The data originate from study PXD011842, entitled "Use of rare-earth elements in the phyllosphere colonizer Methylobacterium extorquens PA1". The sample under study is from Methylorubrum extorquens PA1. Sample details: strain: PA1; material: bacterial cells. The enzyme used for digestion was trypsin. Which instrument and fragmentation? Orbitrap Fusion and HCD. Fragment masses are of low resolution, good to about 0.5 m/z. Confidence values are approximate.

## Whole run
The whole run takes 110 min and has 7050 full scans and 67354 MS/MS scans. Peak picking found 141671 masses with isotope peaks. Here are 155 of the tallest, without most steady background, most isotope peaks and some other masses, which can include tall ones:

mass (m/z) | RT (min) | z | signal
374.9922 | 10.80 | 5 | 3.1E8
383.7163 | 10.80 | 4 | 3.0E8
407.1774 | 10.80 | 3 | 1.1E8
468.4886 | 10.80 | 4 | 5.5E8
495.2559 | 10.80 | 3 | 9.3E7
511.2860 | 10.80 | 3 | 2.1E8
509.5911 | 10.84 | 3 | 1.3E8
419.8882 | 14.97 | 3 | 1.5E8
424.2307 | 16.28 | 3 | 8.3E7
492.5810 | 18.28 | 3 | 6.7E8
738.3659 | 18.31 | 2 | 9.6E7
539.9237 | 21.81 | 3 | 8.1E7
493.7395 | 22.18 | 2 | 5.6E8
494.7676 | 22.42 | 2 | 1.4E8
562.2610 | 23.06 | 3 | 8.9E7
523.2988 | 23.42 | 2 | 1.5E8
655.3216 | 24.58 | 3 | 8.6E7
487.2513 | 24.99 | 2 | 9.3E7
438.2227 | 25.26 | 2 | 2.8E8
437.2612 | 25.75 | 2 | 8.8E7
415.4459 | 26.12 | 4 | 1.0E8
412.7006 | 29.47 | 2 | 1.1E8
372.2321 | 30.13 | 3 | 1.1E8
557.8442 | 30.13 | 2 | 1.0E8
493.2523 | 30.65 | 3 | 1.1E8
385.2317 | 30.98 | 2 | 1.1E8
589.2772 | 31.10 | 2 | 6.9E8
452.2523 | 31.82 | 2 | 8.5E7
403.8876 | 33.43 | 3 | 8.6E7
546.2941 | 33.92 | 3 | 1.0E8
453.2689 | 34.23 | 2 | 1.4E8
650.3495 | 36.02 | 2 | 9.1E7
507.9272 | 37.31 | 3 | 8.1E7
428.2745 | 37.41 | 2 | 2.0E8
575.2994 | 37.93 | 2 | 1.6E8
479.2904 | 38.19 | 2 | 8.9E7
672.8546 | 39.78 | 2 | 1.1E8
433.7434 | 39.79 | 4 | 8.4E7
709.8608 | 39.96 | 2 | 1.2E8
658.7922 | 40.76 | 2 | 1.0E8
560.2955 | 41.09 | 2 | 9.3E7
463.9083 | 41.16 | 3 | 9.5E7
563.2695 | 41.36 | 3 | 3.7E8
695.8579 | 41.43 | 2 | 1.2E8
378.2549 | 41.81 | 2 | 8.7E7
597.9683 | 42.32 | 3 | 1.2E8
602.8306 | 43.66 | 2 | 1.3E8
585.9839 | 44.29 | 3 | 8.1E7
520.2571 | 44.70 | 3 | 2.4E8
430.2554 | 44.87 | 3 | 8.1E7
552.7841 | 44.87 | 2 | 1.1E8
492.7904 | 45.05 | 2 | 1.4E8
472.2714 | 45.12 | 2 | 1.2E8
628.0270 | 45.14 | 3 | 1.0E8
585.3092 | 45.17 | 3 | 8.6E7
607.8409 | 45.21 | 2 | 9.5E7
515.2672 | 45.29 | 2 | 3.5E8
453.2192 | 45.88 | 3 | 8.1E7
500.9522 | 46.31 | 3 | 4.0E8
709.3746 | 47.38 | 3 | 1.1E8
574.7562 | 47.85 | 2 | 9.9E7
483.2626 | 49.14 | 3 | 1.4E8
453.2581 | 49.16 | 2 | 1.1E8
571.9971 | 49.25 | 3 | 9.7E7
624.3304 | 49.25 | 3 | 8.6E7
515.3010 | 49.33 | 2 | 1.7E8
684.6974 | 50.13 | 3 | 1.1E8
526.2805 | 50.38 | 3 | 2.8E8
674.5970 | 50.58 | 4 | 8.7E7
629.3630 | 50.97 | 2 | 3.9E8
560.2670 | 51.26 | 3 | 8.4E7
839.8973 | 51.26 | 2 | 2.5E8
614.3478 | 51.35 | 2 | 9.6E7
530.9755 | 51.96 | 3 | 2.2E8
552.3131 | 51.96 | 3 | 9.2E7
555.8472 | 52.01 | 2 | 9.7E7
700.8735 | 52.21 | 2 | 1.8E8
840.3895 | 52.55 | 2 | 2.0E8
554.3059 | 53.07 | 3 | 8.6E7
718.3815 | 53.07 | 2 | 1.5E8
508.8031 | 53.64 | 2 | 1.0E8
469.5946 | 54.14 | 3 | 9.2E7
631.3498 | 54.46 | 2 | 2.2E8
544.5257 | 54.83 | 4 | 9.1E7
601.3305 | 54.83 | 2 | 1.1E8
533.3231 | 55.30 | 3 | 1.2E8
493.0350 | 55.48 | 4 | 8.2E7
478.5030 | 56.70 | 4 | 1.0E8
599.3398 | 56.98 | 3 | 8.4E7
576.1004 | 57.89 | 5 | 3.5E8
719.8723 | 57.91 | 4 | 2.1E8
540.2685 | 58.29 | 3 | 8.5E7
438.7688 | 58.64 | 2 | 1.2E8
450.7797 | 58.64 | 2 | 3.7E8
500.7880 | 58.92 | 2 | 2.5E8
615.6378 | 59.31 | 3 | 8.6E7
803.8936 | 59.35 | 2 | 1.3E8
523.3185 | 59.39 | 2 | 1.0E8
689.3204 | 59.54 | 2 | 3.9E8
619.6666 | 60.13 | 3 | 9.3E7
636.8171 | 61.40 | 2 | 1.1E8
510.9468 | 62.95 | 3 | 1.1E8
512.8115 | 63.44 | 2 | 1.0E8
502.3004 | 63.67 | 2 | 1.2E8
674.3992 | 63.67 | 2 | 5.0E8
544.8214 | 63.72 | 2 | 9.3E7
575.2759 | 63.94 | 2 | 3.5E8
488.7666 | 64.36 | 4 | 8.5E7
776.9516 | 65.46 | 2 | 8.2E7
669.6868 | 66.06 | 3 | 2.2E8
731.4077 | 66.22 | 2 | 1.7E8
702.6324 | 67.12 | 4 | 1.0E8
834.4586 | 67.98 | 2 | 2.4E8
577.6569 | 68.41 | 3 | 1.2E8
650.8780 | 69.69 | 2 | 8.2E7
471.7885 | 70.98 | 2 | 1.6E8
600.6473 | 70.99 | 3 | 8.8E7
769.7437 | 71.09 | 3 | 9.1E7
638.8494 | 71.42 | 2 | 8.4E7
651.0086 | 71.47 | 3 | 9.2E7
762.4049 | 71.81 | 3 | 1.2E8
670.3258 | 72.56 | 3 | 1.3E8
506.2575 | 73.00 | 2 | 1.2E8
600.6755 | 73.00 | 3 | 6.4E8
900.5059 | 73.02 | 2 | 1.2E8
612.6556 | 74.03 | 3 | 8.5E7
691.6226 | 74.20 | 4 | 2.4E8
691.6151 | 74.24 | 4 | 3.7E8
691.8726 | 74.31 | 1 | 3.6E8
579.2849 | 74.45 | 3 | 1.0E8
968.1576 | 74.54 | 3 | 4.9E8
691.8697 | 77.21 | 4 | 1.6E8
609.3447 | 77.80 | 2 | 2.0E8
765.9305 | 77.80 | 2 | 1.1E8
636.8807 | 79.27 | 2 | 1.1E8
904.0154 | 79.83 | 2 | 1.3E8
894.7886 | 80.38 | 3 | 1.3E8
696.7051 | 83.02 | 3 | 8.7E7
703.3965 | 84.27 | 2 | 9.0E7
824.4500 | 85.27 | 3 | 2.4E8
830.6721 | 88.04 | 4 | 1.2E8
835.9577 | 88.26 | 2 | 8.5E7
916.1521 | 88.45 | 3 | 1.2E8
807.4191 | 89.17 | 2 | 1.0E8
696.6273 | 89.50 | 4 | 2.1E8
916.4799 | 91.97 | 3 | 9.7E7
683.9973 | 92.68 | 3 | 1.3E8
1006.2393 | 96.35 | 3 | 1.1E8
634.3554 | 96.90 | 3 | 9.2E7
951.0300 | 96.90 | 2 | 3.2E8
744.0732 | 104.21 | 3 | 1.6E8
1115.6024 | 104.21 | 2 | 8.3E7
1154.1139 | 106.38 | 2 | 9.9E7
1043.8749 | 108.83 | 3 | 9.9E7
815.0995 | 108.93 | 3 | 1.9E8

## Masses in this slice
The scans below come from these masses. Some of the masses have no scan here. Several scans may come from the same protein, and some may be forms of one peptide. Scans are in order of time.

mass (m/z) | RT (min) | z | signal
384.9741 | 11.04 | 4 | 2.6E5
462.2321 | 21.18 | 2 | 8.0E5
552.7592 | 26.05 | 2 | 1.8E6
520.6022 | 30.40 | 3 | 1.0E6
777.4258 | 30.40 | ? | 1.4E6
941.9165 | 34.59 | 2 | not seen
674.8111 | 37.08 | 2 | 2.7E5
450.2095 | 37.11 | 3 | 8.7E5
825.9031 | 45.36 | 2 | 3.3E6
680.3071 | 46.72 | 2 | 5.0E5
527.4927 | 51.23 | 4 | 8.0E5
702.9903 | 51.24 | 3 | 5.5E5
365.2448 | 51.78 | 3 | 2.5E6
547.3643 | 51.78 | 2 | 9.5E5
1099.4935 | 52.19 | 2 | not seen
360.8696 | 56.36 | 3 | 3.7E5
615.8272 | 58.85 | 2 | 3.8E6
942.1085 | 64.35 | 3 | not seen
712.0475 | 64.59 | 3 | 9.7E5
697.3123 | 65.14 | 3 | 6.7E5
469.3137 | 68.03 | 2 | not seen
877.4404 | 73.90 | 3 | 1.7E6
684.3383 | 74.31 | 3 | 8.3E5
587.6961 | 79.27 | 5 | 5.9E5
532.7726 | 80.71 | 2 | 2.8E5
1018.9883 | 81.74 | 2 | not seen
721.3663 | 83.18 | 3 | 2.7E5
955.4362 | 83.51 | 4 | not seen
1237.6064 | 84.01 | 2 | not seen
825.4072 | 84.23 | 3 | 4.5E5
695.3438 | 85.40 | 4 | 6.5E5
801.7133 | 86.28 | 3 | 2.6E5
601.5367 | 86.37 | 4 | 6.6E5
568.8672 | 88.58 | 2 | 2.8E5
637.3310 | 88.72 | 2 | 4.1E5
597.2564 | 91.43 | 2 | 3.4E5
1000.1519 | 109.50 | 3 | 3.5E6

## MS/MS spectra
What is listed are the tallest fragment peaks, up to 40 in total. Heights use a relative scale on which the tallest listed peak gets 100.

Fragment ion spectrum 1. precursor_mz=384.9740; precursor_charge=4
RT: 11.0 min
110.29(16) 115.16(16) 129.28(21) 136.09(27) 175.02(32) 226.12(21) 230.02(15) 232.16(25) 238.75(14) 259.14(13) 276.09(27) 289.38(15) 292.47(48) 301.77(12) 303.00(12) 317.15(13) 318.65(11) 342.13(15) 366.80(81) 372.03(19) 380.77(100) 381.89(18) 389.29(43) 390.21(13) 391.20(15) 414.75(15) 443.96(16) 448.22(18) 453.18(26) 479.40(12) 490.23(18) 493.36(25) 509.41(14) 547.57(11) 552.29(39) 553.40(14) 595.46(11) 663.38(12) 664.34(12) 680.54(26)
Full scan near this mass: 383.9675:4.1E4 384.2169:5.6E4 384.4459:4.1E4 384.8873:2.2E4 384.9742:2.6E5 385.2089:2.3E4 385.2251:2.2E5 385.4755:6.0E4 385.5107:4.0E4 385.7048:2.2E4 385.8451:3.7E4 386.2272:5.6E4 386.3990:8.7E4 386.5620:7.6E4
ID: AGRKPIHPQYLTR
Reliability: very strong
Protein: Pyruvate dehydrogenase [ubiquinone] (poxB, A0AAX3WMM7, Methylorubrum extorquens)
Interpreted peaks: 136.09 = immonium Y, 175.02 = y1, 259.14 = y2-NH3, 276.09 = y2, 389.29 = y3, 390.21 = y3 iso1, 493.36 = b9^2+ or b5-NH3, 552.29 = y4, 553.40 = y4 iso1, 663.38 = y5-NH3, 680.54 = y5

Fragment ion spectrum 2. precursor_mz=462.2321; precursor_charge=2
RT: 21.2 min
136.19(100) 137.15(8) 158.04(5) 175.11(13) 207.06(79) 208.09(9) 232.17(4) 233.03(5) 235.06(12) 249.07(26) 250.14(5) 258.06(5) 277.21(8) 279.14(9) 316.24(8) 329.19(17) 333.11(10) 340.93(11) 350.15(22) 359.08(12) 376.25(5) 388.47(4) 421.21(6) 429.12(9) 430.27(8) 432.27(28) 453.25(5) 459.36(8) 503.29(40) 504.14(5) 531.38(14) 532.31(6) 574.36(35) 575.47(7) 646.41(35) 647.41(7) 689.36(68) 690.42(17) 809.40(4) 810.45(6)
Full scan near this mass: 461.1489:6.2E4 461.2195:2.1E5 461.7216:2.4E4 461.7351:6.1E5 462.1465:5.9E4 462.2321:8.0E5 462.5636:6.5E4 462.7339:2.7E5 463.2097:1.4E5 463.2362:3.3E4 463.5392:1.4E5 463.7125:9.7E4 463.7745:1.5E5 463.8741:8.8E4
ID: AYDAAVTGR
Reliability: very strong
Protein: Threonine--tRNA ligase (thrS, A0A2N9AS65, Methylorubrum extorquens)
Interpreted peaks: 136.19 = immonium Y, 158.04 = y1-NH3, 175.11 = y1, 207.06 = a2, 232.17 = y2, 235.06 = b2, 316.24 = y3-NH3, 333.11 = y3, 350.15 = b3, 421.21 = b4, 432.27 = y4, 453.25 = parent-H2O^2+, 503.29 = y5, 504.14 = y5 iso1, 574.36 = y6, 575.47 = y6 iso1, 689.36 = y7, 690.42 = y7 iso1

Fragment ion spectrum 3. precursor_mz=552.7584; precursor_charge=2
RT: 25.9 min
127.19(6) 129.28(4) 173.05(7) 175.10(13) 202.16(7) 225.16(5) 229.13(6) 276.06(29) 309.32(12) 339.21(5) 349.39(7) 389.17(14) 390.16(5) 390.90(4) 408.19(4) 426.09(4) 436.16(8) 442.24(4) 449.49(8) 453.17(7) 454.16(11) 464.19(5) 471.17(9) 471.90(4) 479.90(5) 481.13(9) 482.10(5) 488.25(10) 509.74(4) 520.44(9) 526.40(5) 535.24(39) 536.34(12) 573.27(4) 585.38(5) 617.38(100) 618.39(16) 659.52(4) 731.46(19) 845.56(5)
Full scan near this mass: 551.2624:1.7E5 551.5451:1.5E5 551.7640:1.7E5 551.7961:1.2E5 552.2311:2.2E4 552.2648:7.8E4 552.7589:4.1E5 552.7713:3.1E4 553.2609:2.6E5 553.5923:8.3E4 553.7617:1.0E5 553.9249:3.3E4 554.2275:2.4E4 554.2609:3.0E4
ID: GDSNNPMLTR
Reliability: very strong
Protein: Threonine--tRNA ligase (thrS, A0A2N9AS65, Methylorubrum extorquens)
Interpreted peaks: 173.05 = b2, 175.10 = y1, 276.06 = y2, 309.32 = y5^2+, 389.17 = y3, 471.17 = b5-NH3, 488.25 = b5, 520.44 = y4, 585.38 = b6, 617.38 = y5, 618.39 = y5 iso1, 731.46 = y6, 845.56 = y7

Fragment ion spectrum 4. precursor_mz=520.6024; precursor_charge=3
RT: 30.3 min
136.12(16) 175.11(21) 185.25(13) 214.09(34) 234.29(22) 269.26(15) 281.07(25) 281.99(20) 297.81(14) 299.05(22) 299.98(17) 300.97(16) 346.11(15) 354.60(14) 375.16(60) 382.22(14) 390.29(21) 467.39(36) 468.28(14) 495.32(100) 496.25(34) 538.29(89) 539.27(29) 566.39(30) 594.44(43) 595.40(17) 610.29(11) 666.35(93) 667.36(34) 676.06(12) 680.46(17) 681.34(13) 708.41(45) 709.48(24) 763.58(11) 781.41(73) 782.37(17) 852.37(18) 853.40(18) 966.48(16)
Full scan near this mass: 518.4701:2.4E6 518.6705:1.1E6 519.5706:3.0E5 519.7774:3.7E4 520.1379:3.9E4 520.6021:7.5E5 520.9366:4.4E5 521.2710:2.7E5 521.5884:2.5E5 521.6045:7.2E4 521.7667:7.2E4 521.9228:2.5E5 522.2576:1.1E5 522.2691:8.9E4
ID: KRLPVGGGNDEFDR
Reliability: strong
Protein: histidine kinase (Mchl_5712, B7L3L8, Methylorubrum extorquens)
Interpreted peaks: 175.11 = y1, 297.81 = b5^2+, 354.60 = b7^2+, 375.16 = b11^3+, 467.39 = a4, 495.32 = b4, 496.25 = b4 iso1, 566.39 = y4, 594.44 = b5, 595.40 = b5 iso1, 708.41 = b7, 709.48 = b7 iso1, 852.37 = y7, 966.48 = y9

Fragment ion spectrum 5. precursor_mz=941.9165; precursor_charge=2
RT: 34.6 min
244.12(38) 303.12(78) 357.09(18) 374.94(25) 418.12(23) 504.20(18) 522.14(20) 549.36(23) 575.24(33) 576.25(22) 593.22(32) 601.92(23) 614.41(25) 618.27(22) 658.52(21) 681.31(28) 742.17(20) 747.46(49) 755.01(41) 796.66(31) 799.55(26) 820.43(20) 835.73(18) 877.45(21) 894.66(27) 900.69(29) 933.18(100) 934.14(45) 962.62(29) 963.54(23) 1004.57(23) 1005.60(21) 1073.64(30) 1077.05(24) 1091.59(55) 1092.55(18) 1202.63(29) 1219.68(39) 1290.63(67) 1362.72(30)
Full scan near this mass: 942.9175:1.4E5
ID: ENMFAAQSAGEEAEDKR
Reliability: very strong
Protein: Threonine--tRNA ligase (thrS, A0A2N9AS65, Methylorubrum extorquens)
Interpreted peaks: 244.12 = b2, 303.12 = y2, 357.09 = b3-H2O, 374.94 = b3, 418.12 = y3, 504.20 = b4-H2O, 522.14 = b4, 575.24 = b5-H2O, 593.22 = b5, 618.27 = y5, 681.31 = y13^2+, 747.46 = y6, 755.01 = y14^2+, 820.43 = y15^2+, 877.45 = y16^2+, 933.18 = parent-H2O^2+, 1004.57 = y9, 1073.64 = y10-H2O, 1091.59 = y10, 1092.55 = y10 iso1, 1202.63 = y11-NH3, 1219.68 = y11, 1290.63 = y12

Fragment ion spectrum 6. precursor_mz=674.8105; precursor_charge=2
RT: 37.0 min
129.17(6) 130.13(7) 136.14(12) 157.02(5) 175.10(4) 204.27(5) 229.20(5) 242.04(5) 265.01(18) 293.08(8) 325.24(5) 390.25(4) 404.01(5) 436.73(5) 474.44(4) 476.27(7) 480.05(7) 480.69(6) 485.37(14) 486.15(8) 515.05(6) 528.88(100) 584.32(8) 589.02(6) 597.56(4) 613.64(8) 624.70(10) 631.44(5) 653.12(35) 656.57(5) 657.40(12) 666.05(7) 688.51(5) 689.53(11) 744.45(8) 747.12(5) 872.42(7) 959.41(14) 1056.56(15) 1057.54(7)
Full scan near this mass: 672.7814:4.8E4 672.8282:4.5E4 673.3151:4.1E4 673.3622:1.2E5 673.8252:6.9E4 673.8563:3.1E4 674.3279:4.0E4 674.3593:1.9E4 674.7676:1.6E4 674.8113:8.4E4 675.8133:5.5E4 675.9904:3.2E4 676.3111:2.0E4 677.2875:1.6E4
ID: YEPSGAMHGLMR
Reliability: very strong
Protein: Threonine--tRNA ligase (thrS, A0A2N9AS65, Methylorubrum extorquens)
Interpreted peaks: 157.02 = y1-H2O, 175.10 = y1, 265.01 = a2, 293.08 = b2, 390.25 = b3, 436.73 = y8^2+, 476.27 = y4, 528.88 = y10^2+, 584.32 = y11-H2O^2+, 744.45 = y6, 872.42 = y8, 959.41 = y9, 1056.56 = y10, 1057.54 = y10 iso1

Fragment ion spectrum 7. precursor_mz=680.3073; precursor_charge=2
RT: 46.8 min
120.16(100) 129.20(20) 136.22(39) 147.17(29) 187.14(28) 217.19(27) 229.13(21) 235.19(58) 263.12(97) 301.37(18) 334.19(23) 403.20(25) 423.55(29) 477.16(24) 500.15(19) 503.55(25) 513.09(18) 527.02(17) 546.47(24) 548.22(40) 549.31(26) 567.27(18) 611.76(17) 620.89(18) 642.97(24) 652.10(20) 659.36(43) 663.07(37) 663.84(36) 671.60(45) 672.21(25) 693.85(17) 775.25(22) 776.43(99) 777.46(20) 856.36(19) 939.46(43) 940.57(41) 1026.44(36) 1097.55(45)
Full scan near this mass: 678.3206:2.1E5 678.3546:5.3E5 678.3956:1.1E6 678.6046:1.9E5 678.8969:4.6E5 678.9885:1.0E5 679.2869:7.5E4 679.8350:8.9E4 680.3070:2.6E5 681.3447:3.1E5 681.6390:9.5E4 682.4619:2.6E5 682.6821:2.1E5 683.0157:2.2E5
ID: FDASYIDADSQK
Reliability: very strong
Protein: Threonine--tRNA ligase (thrS, A0A2N9AS65, Methylorubrum extorquens)
Interpreted peaks: 129.20 = y1-H2O, 136.22 = immonium Y, 147.17 = y1, 235.19 = a2, 263.12 = b2, 334.19 = b3, 403.20 = b4-H2O, 477.16 = y4, 548.22 = y5, 567.27 = b5-NH3, 671.60 = parent-H2O^2+, 776.43 = y7, 777.46 = y7 iso1, 939.46 = y8, 1026.44 = y9, 1097.55 = y10

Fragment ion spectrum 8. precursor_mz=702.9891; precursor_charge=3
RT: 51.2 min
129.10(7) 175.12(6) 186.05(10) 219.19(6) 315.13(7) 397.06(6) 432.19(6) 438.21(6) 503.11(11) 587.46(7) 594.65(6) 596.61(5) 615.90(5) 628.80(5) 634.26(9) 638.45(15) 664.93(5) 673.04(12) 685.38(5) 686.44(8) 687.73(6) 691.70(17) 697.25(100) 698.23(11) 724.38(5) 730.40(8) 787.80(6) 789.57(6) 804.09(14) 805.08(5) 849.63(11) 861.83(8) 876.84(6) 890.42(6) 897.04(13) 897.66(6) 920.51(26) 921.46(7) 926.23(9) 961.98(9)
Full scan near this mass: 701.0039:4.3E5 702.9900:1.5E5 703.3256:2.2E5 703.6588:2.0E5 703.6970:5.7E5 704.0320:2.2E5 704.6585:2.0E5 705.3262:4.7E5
ID: QGEWFDLC[Carbamidomethyl]RGPHMTSTGK
Reliability: strong
Protein: Threonine--tRNA ligase (thrS, A0A2N9AS65, Methylorubrum extorquens)
Interpreted peaks: 129.10 = y1-H2O, 186.05 = b2, 315.13 = b3, 673.04 = y12^2+, 697.25 = parent-H2O^3+, 730.40 = y13^2+, 804.09 = y14^2+, 849.63 = b14-H2O^2+, 897.04 = y15^2+

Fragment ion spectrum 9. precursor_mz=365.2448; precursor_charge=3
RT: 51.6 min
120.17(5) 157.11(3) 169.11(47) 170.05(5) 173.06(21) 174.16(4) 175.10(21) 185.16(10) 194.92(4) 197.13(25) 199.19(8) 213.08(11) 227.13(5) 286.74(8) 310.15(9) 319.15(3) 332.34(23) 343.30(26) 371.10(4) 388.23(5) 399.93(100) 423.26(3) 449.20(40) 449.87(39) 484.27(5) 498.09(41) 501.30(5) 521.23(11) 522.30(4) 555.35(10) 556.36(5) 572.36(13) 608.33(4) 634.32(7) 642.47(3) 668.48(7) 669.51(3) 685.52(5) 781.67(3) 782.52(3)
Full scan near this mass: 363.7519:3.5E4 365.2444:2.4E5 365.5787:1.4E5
ID: VPVLLALGRR
Reliability: very strong
Protein: Threonine--tRNA ligase (thrS, A0A2N9AS65, Methylorubrum extorquens)
Interpreted peaks: 157.11 = y1-H2O, 169.11 = a2, 175.10 = y1, 197.13 = b2, 286.74 = y5^2+, 332.34 = y9^3+, 343.30 = y6^2+, 388.23 = y3, 399.93 = y7^2+, 449.20 = y8^2+, 484.27 = y4-NH3, 498.09 = y9^2+, 501.30 = y4, 555.35 = y5-NH3, 572.36 = y5, 685.52 = y6

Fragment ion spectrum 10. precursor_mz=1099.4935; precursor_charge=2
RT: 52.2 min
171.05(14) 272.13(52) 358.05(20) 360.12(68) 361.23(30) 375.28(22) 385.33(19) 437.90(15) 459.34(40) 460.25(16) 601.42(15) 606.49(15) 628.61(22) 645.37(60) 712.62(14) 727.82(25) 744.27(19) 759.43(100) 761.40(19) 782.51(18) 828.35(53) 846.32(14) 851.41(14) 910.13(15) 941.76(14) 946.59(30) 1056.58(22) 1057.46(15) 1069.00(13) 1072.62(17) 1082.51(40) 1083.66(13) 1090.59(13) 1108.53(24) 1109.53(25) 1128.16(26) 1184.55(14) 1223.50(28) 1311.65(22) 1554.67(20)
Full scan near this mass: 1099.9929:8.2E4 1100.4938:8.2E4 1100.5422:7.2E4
ID: TSTLNQDQSDYWNGEVGQR
Reliability: strong
Protein: Class I SAM-dependent methyltransferase (KEC54_05910, A0AAX3WHR4, Methylorubrum extorquens)
Interpreted peaks: 171.05 = b2-H2O, 272.13 = b3-H2O, 360.12 = y3, 375.28 = a4, 385.33 = b4-H2O, 459.34 = y4, 460.25 = y4 iso1, 645.37 = y6 or b6, 759.43 = y7, 1108.53 = y9, 1223.50 = y10

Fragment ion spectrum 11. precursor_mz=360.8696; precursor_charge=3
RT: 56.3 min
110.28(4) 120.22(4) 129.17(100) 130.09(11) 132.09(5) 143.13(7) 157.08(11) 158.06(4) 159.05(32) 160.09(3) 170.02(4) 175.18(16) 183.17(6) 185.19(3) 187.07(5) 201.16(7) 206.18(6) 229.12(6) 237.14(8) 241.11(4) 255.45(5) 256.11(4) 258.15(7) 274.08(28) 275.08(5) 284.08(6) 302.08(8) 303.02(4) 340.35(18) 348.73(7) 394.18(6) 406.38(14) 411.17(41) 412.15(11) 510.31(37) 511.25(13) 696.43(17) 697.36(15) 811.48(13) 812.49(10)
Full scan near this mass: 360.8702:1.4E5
ID: GVIDWVHVR
Reliability: very strong
Protein: Pyruvate dehydrogenase [ubiquinone] (poxB, A0AAX3WMM7, Methylorubrum extorquens)
Interpreted peaks: 129.17 = a2, 157.08 = b2, 159.05 = immonium W, 175.18 = y1, 206.18 = y3^2+, 274.08 = y2, 348.73 = y5^2+, 394.18 = y3-NH3, 406.38 = y6^2+, 411.17 = y3, 412.15 = y3 iso1, 510.31 = y4, 511.25 = y4 iso1, 696.43 = y5, 811.48 = y6

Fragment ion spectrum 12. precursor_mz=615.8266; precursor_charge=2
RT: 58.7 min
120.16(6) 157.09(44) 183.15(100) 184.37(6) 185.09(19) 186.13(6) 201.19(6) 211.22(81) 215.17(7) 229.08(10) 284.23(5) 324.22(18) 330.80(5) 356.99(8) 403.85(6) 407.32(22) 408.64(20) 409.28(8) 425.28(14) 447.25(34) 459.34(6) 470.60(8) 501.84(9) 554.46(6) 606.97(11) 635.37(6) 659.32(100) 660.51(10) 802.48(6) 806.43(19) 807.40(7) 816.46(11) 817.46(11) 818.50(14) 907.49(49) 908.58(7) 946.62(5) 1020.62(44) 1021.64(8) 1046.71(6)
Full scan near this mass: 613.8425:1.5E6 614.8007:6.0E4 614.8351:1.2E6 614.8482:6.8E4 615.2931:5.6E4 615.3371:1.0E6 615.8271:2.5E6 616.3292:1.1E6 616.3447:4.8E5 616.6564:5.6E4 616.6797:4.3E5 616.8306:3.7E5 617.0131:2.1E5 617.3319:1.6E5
ID: PILTFPDGNTR
Reliability: very strong
Protein: Threonine--tRNA ligase (thrS, A0A2N9AS65, Methylorubrum extorquens)
Interpreted peaks: 120.16 = immonium F, 157.09 = y1-H2O, 183.15 = a2, 211.22 = b2, 324.22 = b3, 403.85 = y7^2+, 407.32 = b4-H2O, 425.28 = b4, 447.25 = y4, 501.84 = y9-H2O^2+, 554.46 = b5-H2O, 606.97 = parent-H2O^2+, 659.32 = y6, 660.51 = y6 iso1, 806.43 = y7, 807.40 = y7 iso1, 907.49 = y8, 908.58 = y8 iso1, 1020.62 = y9, 1021.64 = y9 iso1

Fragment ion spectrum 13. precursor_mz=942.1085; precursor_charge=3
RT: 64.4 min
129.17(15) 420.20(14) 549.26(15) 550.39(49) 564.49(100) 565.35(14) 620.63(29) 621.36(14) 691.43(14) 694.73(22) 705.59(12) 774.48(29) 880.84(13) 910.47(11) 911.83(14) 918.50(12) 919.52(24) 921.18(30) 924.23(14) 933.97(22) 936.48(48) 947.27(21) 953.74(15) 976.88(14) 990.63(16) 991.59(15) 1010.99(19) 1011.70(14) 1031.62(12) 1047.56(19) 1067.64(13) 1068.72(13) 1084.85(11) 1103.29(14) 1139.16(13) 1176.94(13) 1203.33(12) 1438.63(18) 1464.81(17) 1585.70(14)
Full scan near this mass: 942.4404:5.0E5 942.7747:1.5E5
ID: VRGFTQDDAHIFC[Carbamidomethyl]TEDQLAAEC[Carbamidomethyl]LK
Reliability: very strong
Protein: Threonine--tRNA ligase (thrS, A0A2N9AS65, Methylorubrum extorquens)
Interpreted peaks: 420.20 = y3, 549.26 = y4, 550.39 = b14^3+, 564.49 = b10^2+, 691.43 = y6, 694.73 = b12^2+, 774.48 = b13^2+, 919.52 = b8, 936.48 = parent-H2O^3+, 947.27 = b16^2+, 953.74 = y16^2+, 990.63 = b9, 1010.99 = y17^2+ or b17^2+, 1047.56 = y9, 1067.64 = b18^2+, 1068.72 = y18^2+, 1103.29 = b19^2+, 1203.33 = b21^2+

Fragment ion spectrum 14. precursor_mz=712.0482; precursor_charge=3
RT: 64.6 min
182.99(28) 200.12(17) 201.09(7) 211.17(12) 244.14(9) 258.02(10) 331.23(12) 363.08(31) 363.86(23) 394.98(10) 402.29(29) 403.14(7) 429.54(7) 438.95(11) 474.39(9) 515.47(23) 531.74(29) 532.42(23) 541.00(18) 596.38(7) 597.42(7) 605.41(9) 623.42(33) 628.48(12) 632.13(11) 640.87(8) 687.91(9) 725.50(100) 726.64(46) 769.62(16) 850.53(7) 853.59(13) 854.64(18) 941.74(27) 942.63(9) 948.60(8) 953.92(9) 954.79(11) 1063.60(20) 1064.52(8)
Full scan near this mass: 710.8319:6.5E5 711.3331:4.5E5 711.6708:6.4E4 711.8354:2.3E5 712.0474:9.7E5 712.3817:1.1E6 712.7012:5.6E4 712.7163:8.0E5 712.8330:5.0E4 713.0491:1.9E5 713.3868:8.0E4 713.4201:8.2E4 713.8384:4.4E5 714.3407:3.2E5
ID: QVGSGGHVTAADLSEPLLAVGR
Reliability: very strong
Protein: Class I SAM-dependent methyltransferase (KEC54_05910, A0AAX3WHR4, Methylorubrum extorquens)
Interpreted peaks: 200.12 = a2, 211.17 = b2-NH3, 331.23 = y3, 363.08 = y7^2+, 402.29 = y4, 403.14 = y4 iso1, 429.54 = b5, 474.39 = b11-H2O^2+, 515.47 = y5, 541.00 = b12^2+, 605.41 = b7-H2O, 623.42 = b7, 628.48 = y6, 632.13 = b14-H2O^2+, 640.87 = b14^2+, 725.50 = y7, 726.64 = y7 iso1, 853.59 = y17^2+, 854.64 = y8, 941.74 = y9, 942.63 = y9 iso1, 953.92 = y20^2+

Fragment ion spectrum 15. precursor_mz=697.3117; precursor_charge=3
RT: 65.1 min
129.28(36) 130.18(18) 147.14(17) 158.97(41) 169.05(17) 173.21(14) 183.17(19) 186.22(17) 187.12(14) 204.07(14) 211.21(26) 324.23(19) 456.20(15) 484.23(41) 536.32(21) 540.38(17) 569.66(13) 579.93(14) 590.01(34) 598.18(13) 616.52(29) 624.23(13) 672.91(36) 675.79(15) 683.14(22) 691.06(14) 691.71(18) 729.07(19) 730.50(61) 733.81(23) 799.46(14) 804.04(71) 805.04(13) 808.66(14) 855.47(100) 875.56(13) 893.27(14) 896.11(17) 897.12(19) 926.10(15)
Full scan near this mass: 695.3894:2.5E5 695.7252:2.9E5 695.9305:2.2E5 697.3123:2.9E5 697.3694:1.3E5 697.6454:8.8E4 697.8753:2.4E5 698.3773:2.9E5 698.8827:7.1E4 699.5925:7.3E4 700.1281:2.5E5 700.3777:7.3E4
Compared with scan 8, the neutral mass is about 17.03 Da lighter. Shared peaks include that scan's y12^2+, y13^2+, y14^2+ and y15^2+. Shifted by that mass: that scan's b2 to 169.05.
ID: [Gln->pyro-Glu]-QGEWFDLC[Carbamidomethyl]RGPHMTSTGK
Reliability: very strong
Protein: Threonine--tRNA ligase (thrS, A0A2N9AS65, Methylorubrum extorquens)
Interpreted peaks: 129.28 = y1-H2O, 147.14 = y1, 158.97 = immonium W, 169.05 = b2, 186.22 = y2-H2O, 204.07 = y2, 456.20 = a4, 484.23 = b4, 536.32 = y10^2+ or y14^3+, 616.52 = y11^2+, 624.23 = y6, 672.91 = y12^2+, 691.71 = parent-H2O^3+, 730.50 = y13^2+, 733.81 = b12^2+, 799.46 = b13^2+, 804.04 = y14^2+, 893.27 = b15^2+, 897.12 = y15^2+

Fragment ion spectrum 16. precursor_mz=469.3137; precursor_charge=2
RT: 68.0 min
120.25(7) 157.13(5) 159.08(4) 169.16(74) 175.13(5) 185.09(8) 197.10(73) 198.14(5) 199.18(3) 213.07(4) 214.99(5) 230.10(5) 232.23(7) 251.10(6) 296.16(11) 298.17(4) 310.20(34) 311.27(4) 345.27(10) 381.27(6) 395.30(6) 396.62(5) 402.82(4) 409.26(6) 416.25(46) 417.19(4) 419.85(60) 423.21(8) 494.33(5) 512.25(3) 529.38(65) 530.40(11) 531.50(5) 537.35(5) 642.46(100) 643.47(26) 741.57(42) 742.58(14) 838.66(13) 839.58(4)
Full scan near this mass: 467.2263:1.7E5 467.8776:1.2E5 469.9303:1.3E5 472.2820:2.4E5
Compared with scan 9, the neutral mass is about 156.10 Da lighter. Shared peaks include scan 9's b2 and y1. Shifted by that mass, divided by the ion's charge: scan 9's y3 to 232.23 (y2 here), y4 to 345.27 (y3 here), y5 to 416.25 (y4 here), y6 to 529.38 (y5 here), y9^2+ to 419.85 (y8^2+ here).
ID: VPVLLALGR
Reliability: very strong
Protein: Threonine--tRNA ligase (thrS, A0A2N9AS65, Methylorubrum extorquens)
Interpreted peaks: 157.13 = y1-H2O, 169.16 = a2, 175.13 = y1, 197.10 = b2, 232.23 = y2, 296.16 = b3, 345.27 = y3, 381.27 = a4, 409.26 = b4, 416.25 = y4, 417.19 = y4 iso1, 419.85 = y8^2+, 512.25 = y5-NH3, 529.38 = y5, 530.40 = y5 iso1, 642.46 = y6, 643.47 = y6 iso1, 741.57 = y7, 742.58 = y7 iso1, 838.66 = y8, 839.58 = y8 iso1

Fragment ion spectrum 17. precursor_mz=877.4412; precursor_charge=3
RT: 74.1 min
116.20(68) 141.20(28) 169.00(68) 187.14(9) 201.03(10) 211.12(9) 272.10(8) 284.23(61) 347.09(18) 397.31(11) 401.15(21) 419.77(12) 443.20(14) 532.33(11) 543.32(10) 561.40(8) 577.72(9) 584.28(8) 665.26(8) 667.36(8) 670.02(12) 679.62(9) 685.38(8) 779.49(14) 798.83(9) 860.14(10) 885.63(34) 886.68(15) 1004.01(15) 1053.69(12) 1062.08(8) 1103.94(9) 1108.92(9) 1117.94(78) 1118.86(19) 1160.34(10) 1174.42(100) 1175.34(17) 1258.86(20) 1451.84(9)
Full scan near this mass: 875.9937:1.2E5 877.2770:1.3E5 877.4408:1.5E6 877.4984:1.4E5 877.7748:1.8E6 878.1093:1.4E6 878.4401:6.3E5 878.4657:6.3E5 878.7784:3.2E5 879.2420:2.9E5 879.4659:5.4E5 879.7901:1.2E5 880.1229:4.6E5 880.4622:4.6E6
ID: RADAAAESLPSTDAVLDGQHVELPAP
Reliability: strong
Protein: Threonine--tRNA ligase (thrS, A0A2N9AS65, Methylorubrum extorquens)
Interpreted peaks: 116.20 = y1, 169.00 = y2-H2O, 187.14 = y2, 211.12 = b2-NH3, 284.23 = y3, 397.31 = y4, 443.20 = b9^2+, 665.26 = y13-NH3^2+, 667.36 = b7-H2O, 670.02 = b14-H2O^2+, 685.38 = b7, 885.63 = b9, 886.68 = b9 iso1, 1108.92 = y22^2+ or b22-H2O^2+, 1117.94 = b22^2+, 1174.42 = b23^2+

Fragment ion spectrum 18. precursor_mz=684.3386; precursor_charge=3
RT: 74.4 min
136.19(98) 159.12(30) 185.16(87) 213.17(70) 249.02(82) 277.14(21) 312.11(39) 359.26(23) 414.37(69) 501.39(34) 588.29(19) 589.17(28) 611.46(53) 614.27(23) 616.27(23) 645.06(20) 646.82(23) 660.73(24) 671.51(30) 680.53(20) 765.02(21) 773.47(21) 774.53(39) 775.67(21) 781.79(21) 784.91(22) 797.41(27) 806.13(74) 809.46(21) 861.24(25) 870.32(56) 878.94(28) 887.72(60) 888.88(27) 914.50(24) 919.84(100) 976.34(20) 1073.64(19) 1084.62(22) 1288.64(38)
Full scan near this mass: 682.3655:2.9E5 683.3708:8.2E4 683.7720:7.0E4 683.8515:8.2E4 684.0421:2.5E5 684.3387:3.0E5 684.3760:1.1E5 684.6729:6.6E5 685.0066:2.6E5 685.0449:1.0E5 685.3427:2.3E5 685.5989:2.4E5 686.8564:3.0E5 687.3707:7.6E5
ID: IYGTAWASQADLDAYLHR
Reliability: very strong
Protein: Threonine--tRNA ligase (thrS, A0A2N9AS65, Methylorubrum extorquens)
Interpreted peaks: 136.19 = immonium Y, 159.12 = immonium W, 213.17 = y3^2+, 249.02 = a2, 277.14 = b2, 312.11 = y2, 588.29 = y4, 645.06 = y11^2+, 646.82 = y17^3+, 680.53 = y12^2+, 773.47 = y13^2+, 774.53 = y6, 775.67 = y6 iso1, 870.32 = b16^2+, 878.94 = y16-H2O^2+, 887.72 = y7, 888.88 = y7 iso1, 1073.64 = y9, 1288.64 = y11

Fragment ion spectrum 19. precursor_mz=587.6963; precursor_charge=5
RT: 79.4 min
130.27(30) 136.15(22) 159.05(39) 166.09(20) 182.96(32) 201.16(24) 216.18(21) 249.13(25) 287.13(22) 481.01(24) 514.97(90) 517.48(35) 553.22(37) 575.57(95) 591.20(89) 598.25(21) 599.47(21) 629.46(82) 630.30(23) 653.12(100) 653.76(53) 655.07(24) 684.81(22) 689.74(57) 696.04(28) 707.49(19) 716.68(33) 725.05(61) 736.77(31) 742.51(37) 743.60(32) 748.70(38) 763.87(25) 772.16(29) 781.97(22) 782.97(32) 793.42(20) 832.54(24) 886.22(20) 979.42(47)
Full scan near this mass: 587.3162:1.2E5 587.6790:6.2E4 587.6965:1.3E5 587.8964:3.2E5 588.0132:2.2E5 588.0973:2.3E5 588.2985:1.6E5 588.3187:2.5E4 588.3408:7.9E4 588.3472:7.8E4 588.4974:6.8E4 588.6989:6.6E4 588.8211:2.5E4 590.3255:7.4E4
ID: IYGTAWASQADLDAYLHRLEEAERR
Reliability: strong
Protein: Threonine--tRNA ligase (thrS, A0A2N9AS65, Methylorubrum extorquens)
Interpreted peaks: 136.15 = immonium Y, 159.05 = immonium W, 166.09 = y2^2+, 249.13 = a2, 514.97 = y12^3+, 591.20 = y14^3+, 598.25 = y9^2+, 629.46 = y15^3+, 653.12 = y16^3+, 655.07 = y10^2+, 696.04 = y17^3+, 725.05 = y18^3+, 748.70 = y19^3+, 772.16 = y12^2+, 832.54 = b8-H2O, 886.22 = y14^2+, 979.42 = y16^2+

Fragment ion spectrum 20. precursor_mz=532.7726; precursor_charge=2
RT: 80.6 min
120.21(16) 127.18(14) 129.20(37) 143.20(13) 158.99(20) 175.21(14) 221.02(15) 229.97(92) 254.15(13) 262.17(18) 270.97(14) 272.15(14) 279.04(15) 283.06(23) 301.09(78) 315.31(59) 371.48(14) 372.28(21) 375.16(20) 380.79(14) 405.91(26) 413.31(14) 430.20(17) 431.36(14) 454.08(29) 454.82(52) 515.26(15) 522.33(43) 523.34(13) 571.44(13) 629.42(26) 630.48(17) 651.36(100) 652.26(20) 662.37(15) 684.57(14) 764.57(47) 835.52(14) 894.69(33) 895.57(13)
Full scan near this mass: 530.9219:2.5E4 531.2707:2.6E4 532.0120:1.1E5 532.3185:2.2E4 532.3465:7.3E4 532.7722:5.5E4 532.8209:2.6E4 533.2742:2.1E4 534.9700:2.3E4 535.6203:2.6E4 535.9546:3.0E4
ID: [Carbamyl]-DAAIEFISR
Reliability: moderate
Protein: Threonine--tRNA ligase (thrS, A0A2N9AS65, Methylorubrum extorquens), if the peptide is right
Interpreted peaks: 120.21 = immonium F, 158.99 = b1, 175.21 = y1, 229.97 = b2, 262.17 = y2, 283.06 = b3-H2O, 301.09 = b3, 375.16 = y3, 515.26 = a5, 522.33 = y4, 523.34 = y4 iso1, 651.36 = y5, 652.26 = y5 iso1, 764.57 = y6, 835.52 = y7

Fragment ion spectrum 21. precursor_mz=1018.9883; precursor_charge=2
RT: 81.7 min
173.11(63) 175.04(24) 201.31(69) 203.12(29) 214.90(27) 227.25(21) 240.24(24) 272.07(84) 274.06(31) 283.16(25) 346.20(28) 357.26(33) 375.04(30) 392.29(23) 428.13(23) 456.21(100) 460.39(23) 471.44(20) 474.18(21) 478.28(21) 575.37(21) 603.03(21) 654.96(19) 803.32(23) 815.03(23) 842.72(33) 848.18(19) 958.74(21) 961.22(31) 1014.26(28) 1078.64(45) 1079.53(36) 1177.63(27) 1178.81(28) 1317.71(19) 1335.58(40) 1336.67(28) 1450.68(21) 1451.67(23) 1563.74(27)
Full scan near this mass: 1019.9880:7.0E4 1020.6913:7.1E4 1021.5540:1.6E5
ID: TVAMALDGTVC[Carbamidomethyl]DLDDTIAR
Reliability: very strong
Protein: Threonine--tRNA ligase (thrS, A0A2N9AS65, Methylorubrum extorquens)
Interpreted peaks: 173.11 = a2, 175.04 = y1, 201.31 = b2, 272.07 = b3, 456.21 = b5-H2O, 460.39 = y4, 474.18 = b5, 575.37 = y5, 803.32 = y7, 1078.64 = y9, 1079.53 = y9 iso1, 1177.63 = y10, 1317.71 = y12-H2O, 1335.58 = y12, 1336.67 = y12 iso1, 1450.68 = y13, 1451.67 = y13 iso1, 1563.74 = y14

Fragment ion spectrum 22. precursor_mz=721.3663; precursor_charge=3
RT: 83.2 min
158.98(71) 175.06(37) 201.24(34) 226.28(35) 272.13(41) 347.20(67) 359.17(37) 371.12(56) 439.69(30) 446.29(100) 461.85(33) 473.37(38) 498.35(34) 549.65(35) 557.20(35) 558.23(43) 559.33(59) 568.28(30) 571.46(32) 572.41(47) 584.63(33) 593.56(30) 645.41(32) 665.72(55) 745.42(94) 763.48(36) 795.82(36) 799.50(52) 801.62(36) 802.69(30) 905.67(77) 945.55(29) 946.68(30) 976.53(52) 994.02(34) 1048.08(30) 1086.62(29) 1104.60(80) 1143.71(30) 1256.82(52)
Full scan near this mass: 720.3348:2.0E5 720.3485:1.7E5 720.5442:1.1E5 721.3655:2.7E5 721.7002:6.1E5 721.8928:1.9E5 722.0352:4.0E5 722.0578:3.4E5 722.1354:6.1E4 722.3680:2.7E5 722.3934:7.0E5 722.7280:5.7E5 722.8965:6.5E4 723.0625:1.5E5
ID: DRFGSGPVELGAAC[Carbamidomethyl]WLVTAR
Reliability: very strong
Protein: Class I SAM-dependent methyltransferase (KEC54_05910, A0AAX3WHR4, Methylorubrum extorquens)
Interpreted peaks: 158.98 = immonium W, 175.06 = y1, 272.13 = b2, 347.20 = y3, 359.17 = b7^2+, 446.29 = y4, 473.37 = b9^2+, 558.23 = b11^2+, 559.33 = y5, 593.56 = b12^2+, 745.42 = y6, 945.55 = b9, 976.53 = y8, 1086.62 = y10-H2O, 1104.60 = y10

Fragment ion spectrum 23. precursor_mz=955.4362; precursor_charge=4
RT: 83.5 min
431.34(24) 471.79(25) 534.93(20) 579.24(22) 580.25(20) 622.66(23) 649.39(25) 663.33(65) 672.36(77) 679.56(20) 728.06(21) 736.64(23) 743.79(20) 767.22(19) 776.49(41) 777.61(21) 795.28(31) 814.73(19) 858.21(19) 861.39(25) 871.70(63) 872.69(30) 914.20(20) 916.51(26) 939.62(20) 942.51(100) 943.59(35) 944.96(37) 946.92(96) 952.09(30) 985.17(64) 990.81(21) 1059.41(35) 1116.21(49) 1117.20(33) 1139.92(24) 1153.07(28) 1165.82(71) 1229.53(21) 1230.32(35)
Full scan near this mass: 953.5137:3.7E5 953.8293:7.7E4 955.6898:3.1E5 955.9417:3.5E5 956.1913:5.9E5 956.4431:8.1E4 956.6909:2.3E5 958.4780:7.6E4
ID: DAIGRDWQC[Carbamidomethyl]GTTQVDFNLPERFDASYIDADSQK
Reliability: strong
Protein: Threonine--tRNA ligase (thrS, A0A2N9AS65, Methylorubrum extorquens)
Interpreted peaks: 471.79 = b8^2+, 663.33 = y6, 776.49 = y7, 777.61 = y7 iso1, 795.28 = b14^2+, 871.70 = y15^2+, 939.62 = y8, 942.51 = b8, 943.59 = b8 iso1, 985.17 = y17^2+, 1116.21 = y19^2+, 1165.82 = y20^2+, 1229.53 = y21^2+ or y32-H2O^3+

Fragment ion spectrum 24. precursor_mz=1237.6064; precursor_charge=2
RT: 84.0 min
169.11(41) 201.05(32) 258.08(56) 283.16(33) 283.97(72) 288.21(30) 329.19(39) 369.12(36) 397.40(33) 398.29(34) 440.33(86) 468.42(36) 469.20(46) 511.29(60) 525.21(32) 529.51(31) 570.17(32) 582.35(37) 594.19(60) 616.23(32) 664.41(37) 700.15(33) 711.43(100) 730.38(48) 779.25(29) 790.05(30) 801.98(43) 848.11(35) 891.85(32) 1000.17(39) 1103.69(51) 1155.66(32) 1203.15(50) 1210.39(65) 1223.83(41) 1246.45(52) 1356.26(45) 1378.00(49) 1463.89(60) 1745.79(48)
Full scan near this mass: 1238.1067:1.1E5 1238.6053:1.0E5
ID: ADAAAESLPSTDAVLDGQHVELPAP
Reliability: strong
Protein: Threonine--tRNA ligase (thrS, A0A2N9AS65, Methylorubrum extorquens)
Interpreted peaks: 169.11 = b2-H2O or y2-H2O, 258.08 = b3, 283.97 = y3, 329.19 = b4, 397.40 = y4, 511.29 = b6-H2O, 616.23 = b7, 711.43 = b8-H2O, 1745.79 = y17

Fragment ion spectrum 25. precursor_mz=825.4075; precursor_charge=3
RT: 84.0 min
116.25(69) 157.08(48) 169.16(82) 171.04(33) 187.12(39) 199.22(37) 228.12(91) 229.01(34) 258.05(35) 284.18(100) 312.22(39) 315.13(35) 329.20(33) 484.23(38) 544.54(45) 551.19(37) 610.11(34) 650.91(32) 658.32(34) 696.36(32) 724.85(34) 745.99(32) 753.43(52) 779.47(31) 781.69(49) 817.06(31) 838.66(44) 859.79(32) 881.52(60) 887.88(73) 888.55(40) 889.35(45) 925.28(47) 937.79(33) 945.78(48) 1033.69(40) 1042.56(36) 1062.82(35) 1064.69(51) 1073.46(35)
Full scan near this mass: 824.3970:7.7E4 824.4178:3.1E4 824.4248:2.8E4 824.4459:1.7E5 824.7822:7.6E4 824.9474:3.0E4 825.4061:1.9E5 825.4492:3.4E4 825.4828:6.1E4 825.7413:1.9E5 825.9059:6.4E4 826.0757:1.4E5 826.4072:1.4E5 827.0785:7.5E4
Same neutral mass as scan 24, in a different charge state and at about the same time. Shared peaks include scan 24's b3, b4 and y3.
ID: ADAAAESLPSTDAVLDGQHVELPAP
Reliability: strong
Protein: Threonine--tRNA ligase (thrS, A0A2N9AS65, Methylorubrum extorquens)
Interpreted peaks: 116.25 = y1, 169.16 = y2-H2O, 187.12 = y2 or b2, 258.05 = b3, 284.18 = y3, 329.20 = b4, 781.69 = y15^2+, 1073.46 = y21^2+

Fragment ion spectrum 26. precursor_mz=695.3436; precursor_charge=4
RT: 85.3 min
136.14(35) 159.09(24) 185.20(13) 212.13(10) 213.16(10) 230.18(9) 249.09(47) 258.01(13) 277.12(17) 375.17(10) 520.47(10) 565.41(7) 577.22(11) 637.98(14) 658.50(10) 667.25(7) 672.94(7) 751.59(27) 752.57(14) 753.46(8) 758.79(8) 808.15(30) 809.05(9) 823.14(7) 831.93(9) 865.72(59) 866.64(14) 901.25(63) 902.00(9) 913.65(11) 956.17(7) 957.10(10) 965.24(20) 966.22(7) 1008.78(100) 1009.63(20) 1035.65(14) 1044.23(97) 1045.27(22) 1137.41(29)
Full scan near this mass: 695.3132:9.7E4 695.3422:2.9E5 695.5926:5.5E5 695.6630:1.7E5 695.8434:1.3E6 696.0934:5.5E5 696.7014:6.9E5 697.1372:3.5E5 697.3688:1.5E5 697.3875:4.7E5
Against scan 19, this peptide measures about 156.10 Da lighter. Moved by the same mass, divided by the ion's charge: scan 19's y9^2+ to 520.47 (y8^2+ here), y14^2+ to 808.15 (y13^2+ here), y16^2+ to 901.25 (y15^2+ here).
ID: IYGTAWASQADLDAYLHRLEEAER
Reliability: very strong
Protein: Threonine--tRNA ligase (thrS, A0A2N9AS65, Methylorubrum extorquens)
Interpreted peaks: 136.14 = immonium Y, 159.09 = immonium W, 249.09 = a2, 277.12 = b2, 375.17 = y3, 520.47 = y8^2+, 658.50 = y10^2+, 751.59 = y12^2+, 808.15 = y13^2+, 865.72 = y14^2+, 901.25 = y15^2+, 956.17 = y16-H2O^2+, 965.24 = y16^2+, 1008.78 = y17^2+, 1044.23 = y18^2+, 1137.41 = y19^2+

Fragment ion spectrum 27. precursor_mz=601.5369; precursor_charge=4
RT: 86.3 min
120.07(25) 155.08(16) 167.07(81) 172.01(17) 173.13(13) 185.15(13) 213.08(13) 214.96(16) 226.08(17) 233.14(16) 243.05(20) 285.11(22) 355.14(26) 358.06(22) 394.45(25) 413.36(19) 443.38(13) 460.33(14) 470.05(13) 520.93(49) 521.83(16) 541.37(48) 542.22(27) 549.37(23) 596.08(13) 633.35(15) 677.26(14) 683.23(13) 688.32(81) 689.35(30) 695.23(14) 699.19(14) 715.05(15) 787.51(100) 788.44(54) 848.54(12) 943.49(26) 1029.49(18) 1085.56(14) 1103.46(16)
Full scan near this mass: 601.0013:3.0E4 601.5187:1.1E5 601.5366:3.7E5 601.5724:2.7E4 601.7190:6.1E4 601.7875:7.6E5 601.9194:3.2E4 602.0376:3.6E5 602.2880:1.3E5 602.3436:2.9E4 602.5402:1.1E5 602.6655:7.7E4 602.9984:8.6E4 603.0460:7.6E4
ID: EMDLFHFQEEGPGVVFWHAK
Reliability: very strong
Protein: Threonine--tRNA ligase (thrS, A0A2N9AS65, Methylorubrum extorquens)
Interpreted peaks: 120.07 = immonium F, 233.14 = a2, 243.05 = b2-H2O, 355.14 = y3, 358.06 = b3-H2O, 394.45 = y6^2+, 520.93 = y9^2+, 541.37 = y4, 549.37 = y10^2+, 688.32 = y5, 689.35 = y5 iso1, 715.05 = y18^3+, 787.51 = y6, 788.44 = y6 iso1, 943.49 = y8

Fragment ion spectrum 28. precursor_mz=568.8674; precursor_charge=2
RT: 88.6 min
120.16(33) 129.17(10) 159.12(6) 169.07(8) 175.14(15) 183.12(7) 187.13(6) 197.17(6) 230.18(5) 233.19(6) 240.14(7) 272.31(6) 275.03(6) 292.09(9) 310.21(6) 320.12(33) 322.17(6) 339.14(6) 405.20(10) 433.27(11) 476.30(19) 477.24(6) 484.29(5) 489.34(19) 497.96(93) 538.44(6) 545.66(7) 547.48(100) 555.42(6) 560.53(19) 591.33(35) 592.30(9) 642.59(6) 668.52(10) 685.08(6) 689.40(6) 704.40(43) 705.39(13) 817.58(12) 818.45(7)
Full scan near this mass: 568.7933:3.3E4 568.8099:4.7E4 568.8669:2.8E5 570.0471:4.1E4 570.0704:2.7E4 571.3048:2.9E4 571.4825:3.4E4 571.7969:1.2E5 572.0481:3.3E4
Compared with scan 9, this peptide measures about 43.01 Da heavier. Shared peaks include that scan's y1 and y9^2+. Moved by the same mass: that scan's b2 to 240.14.
ID: [Carbamyl]-VPVLLALGRR
Reliability: strong
Protein: Threonine--tRNA ligase (thrS, A0A2N9AS65, Methylorubrum extorquens)
Interpreted peaks: 175.14 = y1, 240.14 = b2, 339.14 = b3, 484.29 = y4-NH3, 497.96 = y9^2+, 547.48 = b5-H2O, 555.42 = y5-NH3, 668.52 = y6-NH3

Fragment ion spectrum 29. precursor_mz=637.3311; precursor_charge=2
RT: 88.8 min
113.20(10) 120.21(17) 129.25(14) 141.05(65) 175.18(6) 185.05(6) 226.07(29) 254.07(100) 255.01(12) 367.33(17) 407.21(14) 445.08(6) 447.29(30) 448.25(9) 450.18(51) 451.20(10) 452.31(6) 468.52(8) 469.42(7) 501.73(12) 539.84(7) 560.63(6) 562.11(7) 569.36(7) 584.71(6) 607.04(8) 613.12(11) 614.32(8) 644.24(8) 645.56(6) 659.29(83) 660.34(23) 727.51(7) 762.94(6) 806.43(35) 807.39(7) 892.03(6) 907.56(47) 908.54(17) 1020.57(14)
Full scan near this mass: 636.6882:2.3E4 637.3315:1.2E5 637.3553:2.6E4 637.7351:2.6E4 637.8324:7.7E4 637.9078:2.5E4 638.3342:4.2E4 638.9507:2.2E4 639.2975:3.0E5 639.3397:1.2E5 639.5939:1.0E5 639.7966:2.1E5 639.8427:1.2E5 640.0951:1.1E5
Relative to scan 12, the neutral mass is about 43.01 Da heavier. Recurring here: that scan's y4, y6, y7, y8 and y9. Shifted by that mass: scan 12's b2 to 254.07, b3 to 367.33, b4 to 468.52.
ID: [Carbamyl]-PILTFPDGNTR
Reliability: strong
Protein: Threonine--tRNA ligase (thrS, A0A2N9AS65, Methylorubrum extorquens)
Interpreted peaks: 113.20 = a1, 120.21 = immonium F, 141.05 = b1, 175.18 = y1, 226.07 = a2, 254.07 = b2, 367.33 = b3, 447.29 = y4, 448.25 = y4 iso1, 450.18 = b4-H2O, 451.20 = b4-H2O iso1, 468.52 = b4, 659.29 = y6, 660.34 = y6 iso1, 806.43 = y7, 807.39 = y7 iso1, 907.56 = y8, 908.54 = y8 iso1, 1020.57 = y9

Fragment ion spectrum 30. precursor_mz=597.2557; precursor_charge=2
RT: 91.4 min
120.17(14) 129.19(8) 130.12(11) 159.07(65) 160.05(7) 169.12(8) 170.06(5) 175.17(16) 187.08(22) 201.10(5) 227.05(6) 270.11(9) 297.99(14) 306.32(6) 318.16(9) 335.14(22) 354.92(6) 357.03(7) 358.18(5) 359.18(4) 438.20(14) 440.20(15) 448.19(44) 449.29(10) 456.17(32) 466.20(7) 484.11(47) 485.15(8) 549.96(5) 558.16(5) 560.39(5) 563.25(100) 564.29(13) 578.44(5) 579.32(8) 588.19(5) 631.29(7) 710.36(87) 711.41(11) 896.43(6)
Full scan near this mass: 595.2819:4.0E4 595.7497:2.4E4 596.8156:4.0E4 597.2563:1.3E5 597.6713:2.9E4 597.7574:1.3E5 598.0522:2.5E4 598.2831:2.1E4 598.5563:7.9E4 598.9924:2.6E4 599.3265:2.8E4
ID: [Gln->pyro-Glu]-QGEWFDLC[Carbamidomethyl]R
Reliability: very strong
Protein: Threonine--tRNA ligase (thrS, A0A2N9AS65, Methylorubrum extorquens)
Interpreted peaks: 120.17 = immonium F, 159.07 = immonium W, 169.12 = b2, 175.17 = y1, 270.11 = a3, 297.99 = b3, 318.16 = y2-NH3, 335.14 = y2, 448.19 = y3, 449.29 = y3 iso1, 456.17 = a4, 466.20 = b4-H2O, 484.11 = b4, 485.15 = b4 iso1, 563.25 = y4, 564.29 = y4 iso1, 588.19 = parent-H2O^2+, 631.29 = b5, 710.36 = y5, 711.41 = y5 iso1, 896.43 = y6

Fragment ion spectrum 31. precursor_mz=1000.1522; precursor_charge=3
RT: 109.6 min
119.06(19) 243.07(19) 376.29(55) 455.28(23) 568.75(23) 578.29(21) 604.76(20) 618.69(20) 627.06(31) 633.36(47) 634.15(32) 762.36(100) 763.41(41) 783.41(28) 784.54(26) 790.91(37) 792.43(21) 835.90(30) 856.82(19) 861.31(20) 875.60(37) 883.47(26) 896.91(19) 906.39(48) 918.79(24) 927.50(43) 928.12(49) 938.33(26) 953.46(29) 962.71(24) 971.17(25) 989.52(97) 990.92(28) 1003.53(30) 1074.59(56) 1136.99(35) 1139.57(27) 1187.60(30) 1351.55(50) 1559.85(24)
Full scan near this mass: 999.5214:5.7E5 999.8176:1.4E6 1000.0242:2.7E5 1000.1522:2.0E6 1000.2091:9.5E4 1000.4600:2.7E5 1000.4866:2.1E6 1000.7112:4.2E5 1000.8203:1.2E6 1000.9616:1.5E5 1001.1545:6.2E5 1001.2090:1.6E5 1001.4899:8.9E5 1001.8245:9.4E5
ID: VGSDALWDHAEAVMTQVLAQIEEQSGGR with an M+1 precursor
Reliability: strong
Protein: Threonine--tRNA ligase (thrS, A0A2N9AS65, Methylorubrum extorquens)
Interpreted peaks: 376.29 = y4, 627.06 = b12^2+, 633.36 = y6, 762.36 = y7, 763.41 = y7 iso1, 783.41 = b15-H2O^2+, 792.43 = b15^2+, 856.82 = y23^3+ or b16^2+, 875.60 = y8, 896.91 = b17-H2O^2+, 906.39 = b17^2+, 918.79 = y25^3+, 953.46 = a9 or b18-H2O^2+, 962.71 = b18^2+, 1003.53 = y9, 1074.59 = y10, 1187.60 = y11, 1351.55 = b13

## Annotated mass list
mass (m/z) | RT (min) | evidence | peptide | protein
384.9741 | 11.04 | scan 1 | AGRKPIHPQYLTR | poxB
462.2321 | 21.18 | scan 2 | AYDAAVTGR | thrS
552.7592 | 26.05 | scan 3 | GDSNNPMLTR | thrS
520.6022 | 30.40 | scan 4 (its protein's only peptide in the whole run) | KRLPVGGGNDEFDR | histidine kinase (B7L3L8) (rests on one peptide)
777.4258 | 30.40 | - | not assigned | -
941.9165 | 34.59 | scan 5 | ENMFAAQSAGEEAEDKR | thrS
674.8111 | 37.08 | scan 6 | YEPSGAMHGLMR | thrS
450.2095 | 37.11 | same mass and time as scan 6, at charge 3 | YEPSGAMHGLMR | thrS
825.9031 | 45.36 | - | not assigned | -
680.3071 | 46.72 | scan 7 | FDASYIDADSQK | thrS
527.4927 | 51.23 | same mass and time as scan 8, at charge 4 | QGEWFDLC[Carbamidomethyl]RGPHMTSTGK | thrS
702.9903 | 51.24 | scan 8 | QGEWFDLC[Carbamidomethyl]RGPHMTSTGK | thrS
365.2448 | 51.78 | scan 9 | VPVLLALGRR | thrS
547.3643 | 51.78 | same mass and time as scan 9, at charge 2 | VPVLLALGRR | thrS
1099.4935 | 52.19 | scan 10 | TSTLNQDQSDYWNGEVGQR | Class I SAM-dependent methyltransferase (A0AAX3WHR4)
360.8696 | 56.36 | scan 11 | GVIDWVHVR | poxB
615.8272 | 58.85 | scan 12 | PILTFPDGNTR | thrS
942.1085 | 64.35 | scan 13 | VRGFTQDDAHIFC[Carbamidomethyl]TEDQLAAEC[Carbamidomethyl]LK | thrS
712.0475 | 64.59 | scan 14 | QVGSGGHVTAADLSEPLLAVGR | Class I SAM-dependent methyltransferase (A0AAX3WHR4)
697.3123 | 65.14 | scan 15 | [Gln->pyro-Glu]-QGEWFDLC[Carbamidomethyl]RGPHMTSTGK | thrS
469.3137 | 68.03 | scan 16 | VPVLLALGR | thrS
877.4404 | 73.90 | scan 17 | RADAAAESLPSTDAVLDGQHVELPAP | thrS
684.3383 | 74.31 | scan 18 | IYGTAWASQADLDAYLHR | thrS
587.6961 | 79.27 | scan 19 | IYGTAWASQADLDAYLHRLEEAERR | thrS
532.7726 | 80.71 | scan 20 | [Carbamyl]-DAAIEFISR (uncertain) | thrS, if the peptide is right
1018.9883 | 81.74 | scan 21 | TVAMALDGTVC[Carbamidomethyl]DLDDTIAR | thrS
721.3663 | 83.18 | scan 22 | DRFGSGPVELGAAC[Carbamidomethyl]WLVTAR | Class I SAM-dependent methyltransferase (A0AAX3WHR4)
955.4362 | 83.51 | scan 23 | DAIGRDWQC[Carbamidomethyl]GTTQVDFNLPERFDASYIDADSQK | thrS
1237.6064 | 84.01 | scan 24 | ADAAAESLPSTDAVLDGQHVELPAP | thrS
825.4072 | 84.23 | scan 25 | ADAAAESLPSTDAVLDGQHVELPAP | thrS
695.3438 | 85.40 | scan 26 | IYGTAWASQADLDAYLHRLEEAER | thrS
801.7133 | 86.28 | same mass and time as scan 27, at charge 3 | EMDLFHFQEEGPGVVFWHAK | thrS
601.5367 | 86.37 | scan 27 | EMDLFHFQEEGPGVVFWHAK | thrS
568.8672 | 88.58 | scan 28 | [Carbamyl]-VPVLLALGRR | thrS
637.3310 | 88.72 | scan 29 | [Carbamyl]-PILTFPDGNTR | thrS
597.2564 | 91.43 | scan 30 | [Gln->pyro-Glu]-QGEWFDLC[Carbamidomethyl]R | thrS
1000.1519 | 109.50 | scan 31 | VGSDALWDHAEAVMTQVLAQIEEQSGGR with an M+1 precursor | thrS

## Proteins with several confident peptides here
- Scans 1 and 11: 2 peptides of Pyruvate dehydrogenase [ubiquinone] (poxB, A0AAX3WMM7, Methylorubrum extorquens). These scans cover residues 41-49 and 357-369 of its 577 residues.
- Scans 2, 3, 5, 6, 7, 8, 9, 12, 13, 15, 16, 17, 18, 19, 21, 23, 24, 25, 26, 27, 28, 29, 30 and 31: 20 peptides of Threonine--tRNA ligase (thrS, A0A2N9AS65, Methylorubrum extorquens). These scans cover residues 2-21, 35-53, 174-191, 208-242, 250-269, 314-330, 369-404, 433-460, 483-515, 601-610 and 650-675 of its 675 residues. Scan 20 may belong here too.
- Scans 10, 14 and 22: 3 peptides of Class I SAM-dependent methyltransferase (KEC54_05910, A0AAX3WHR4, Methylorubrum extorquens). These scans cover residues 2-20, 68-89 and 262-281 of its 282 residues.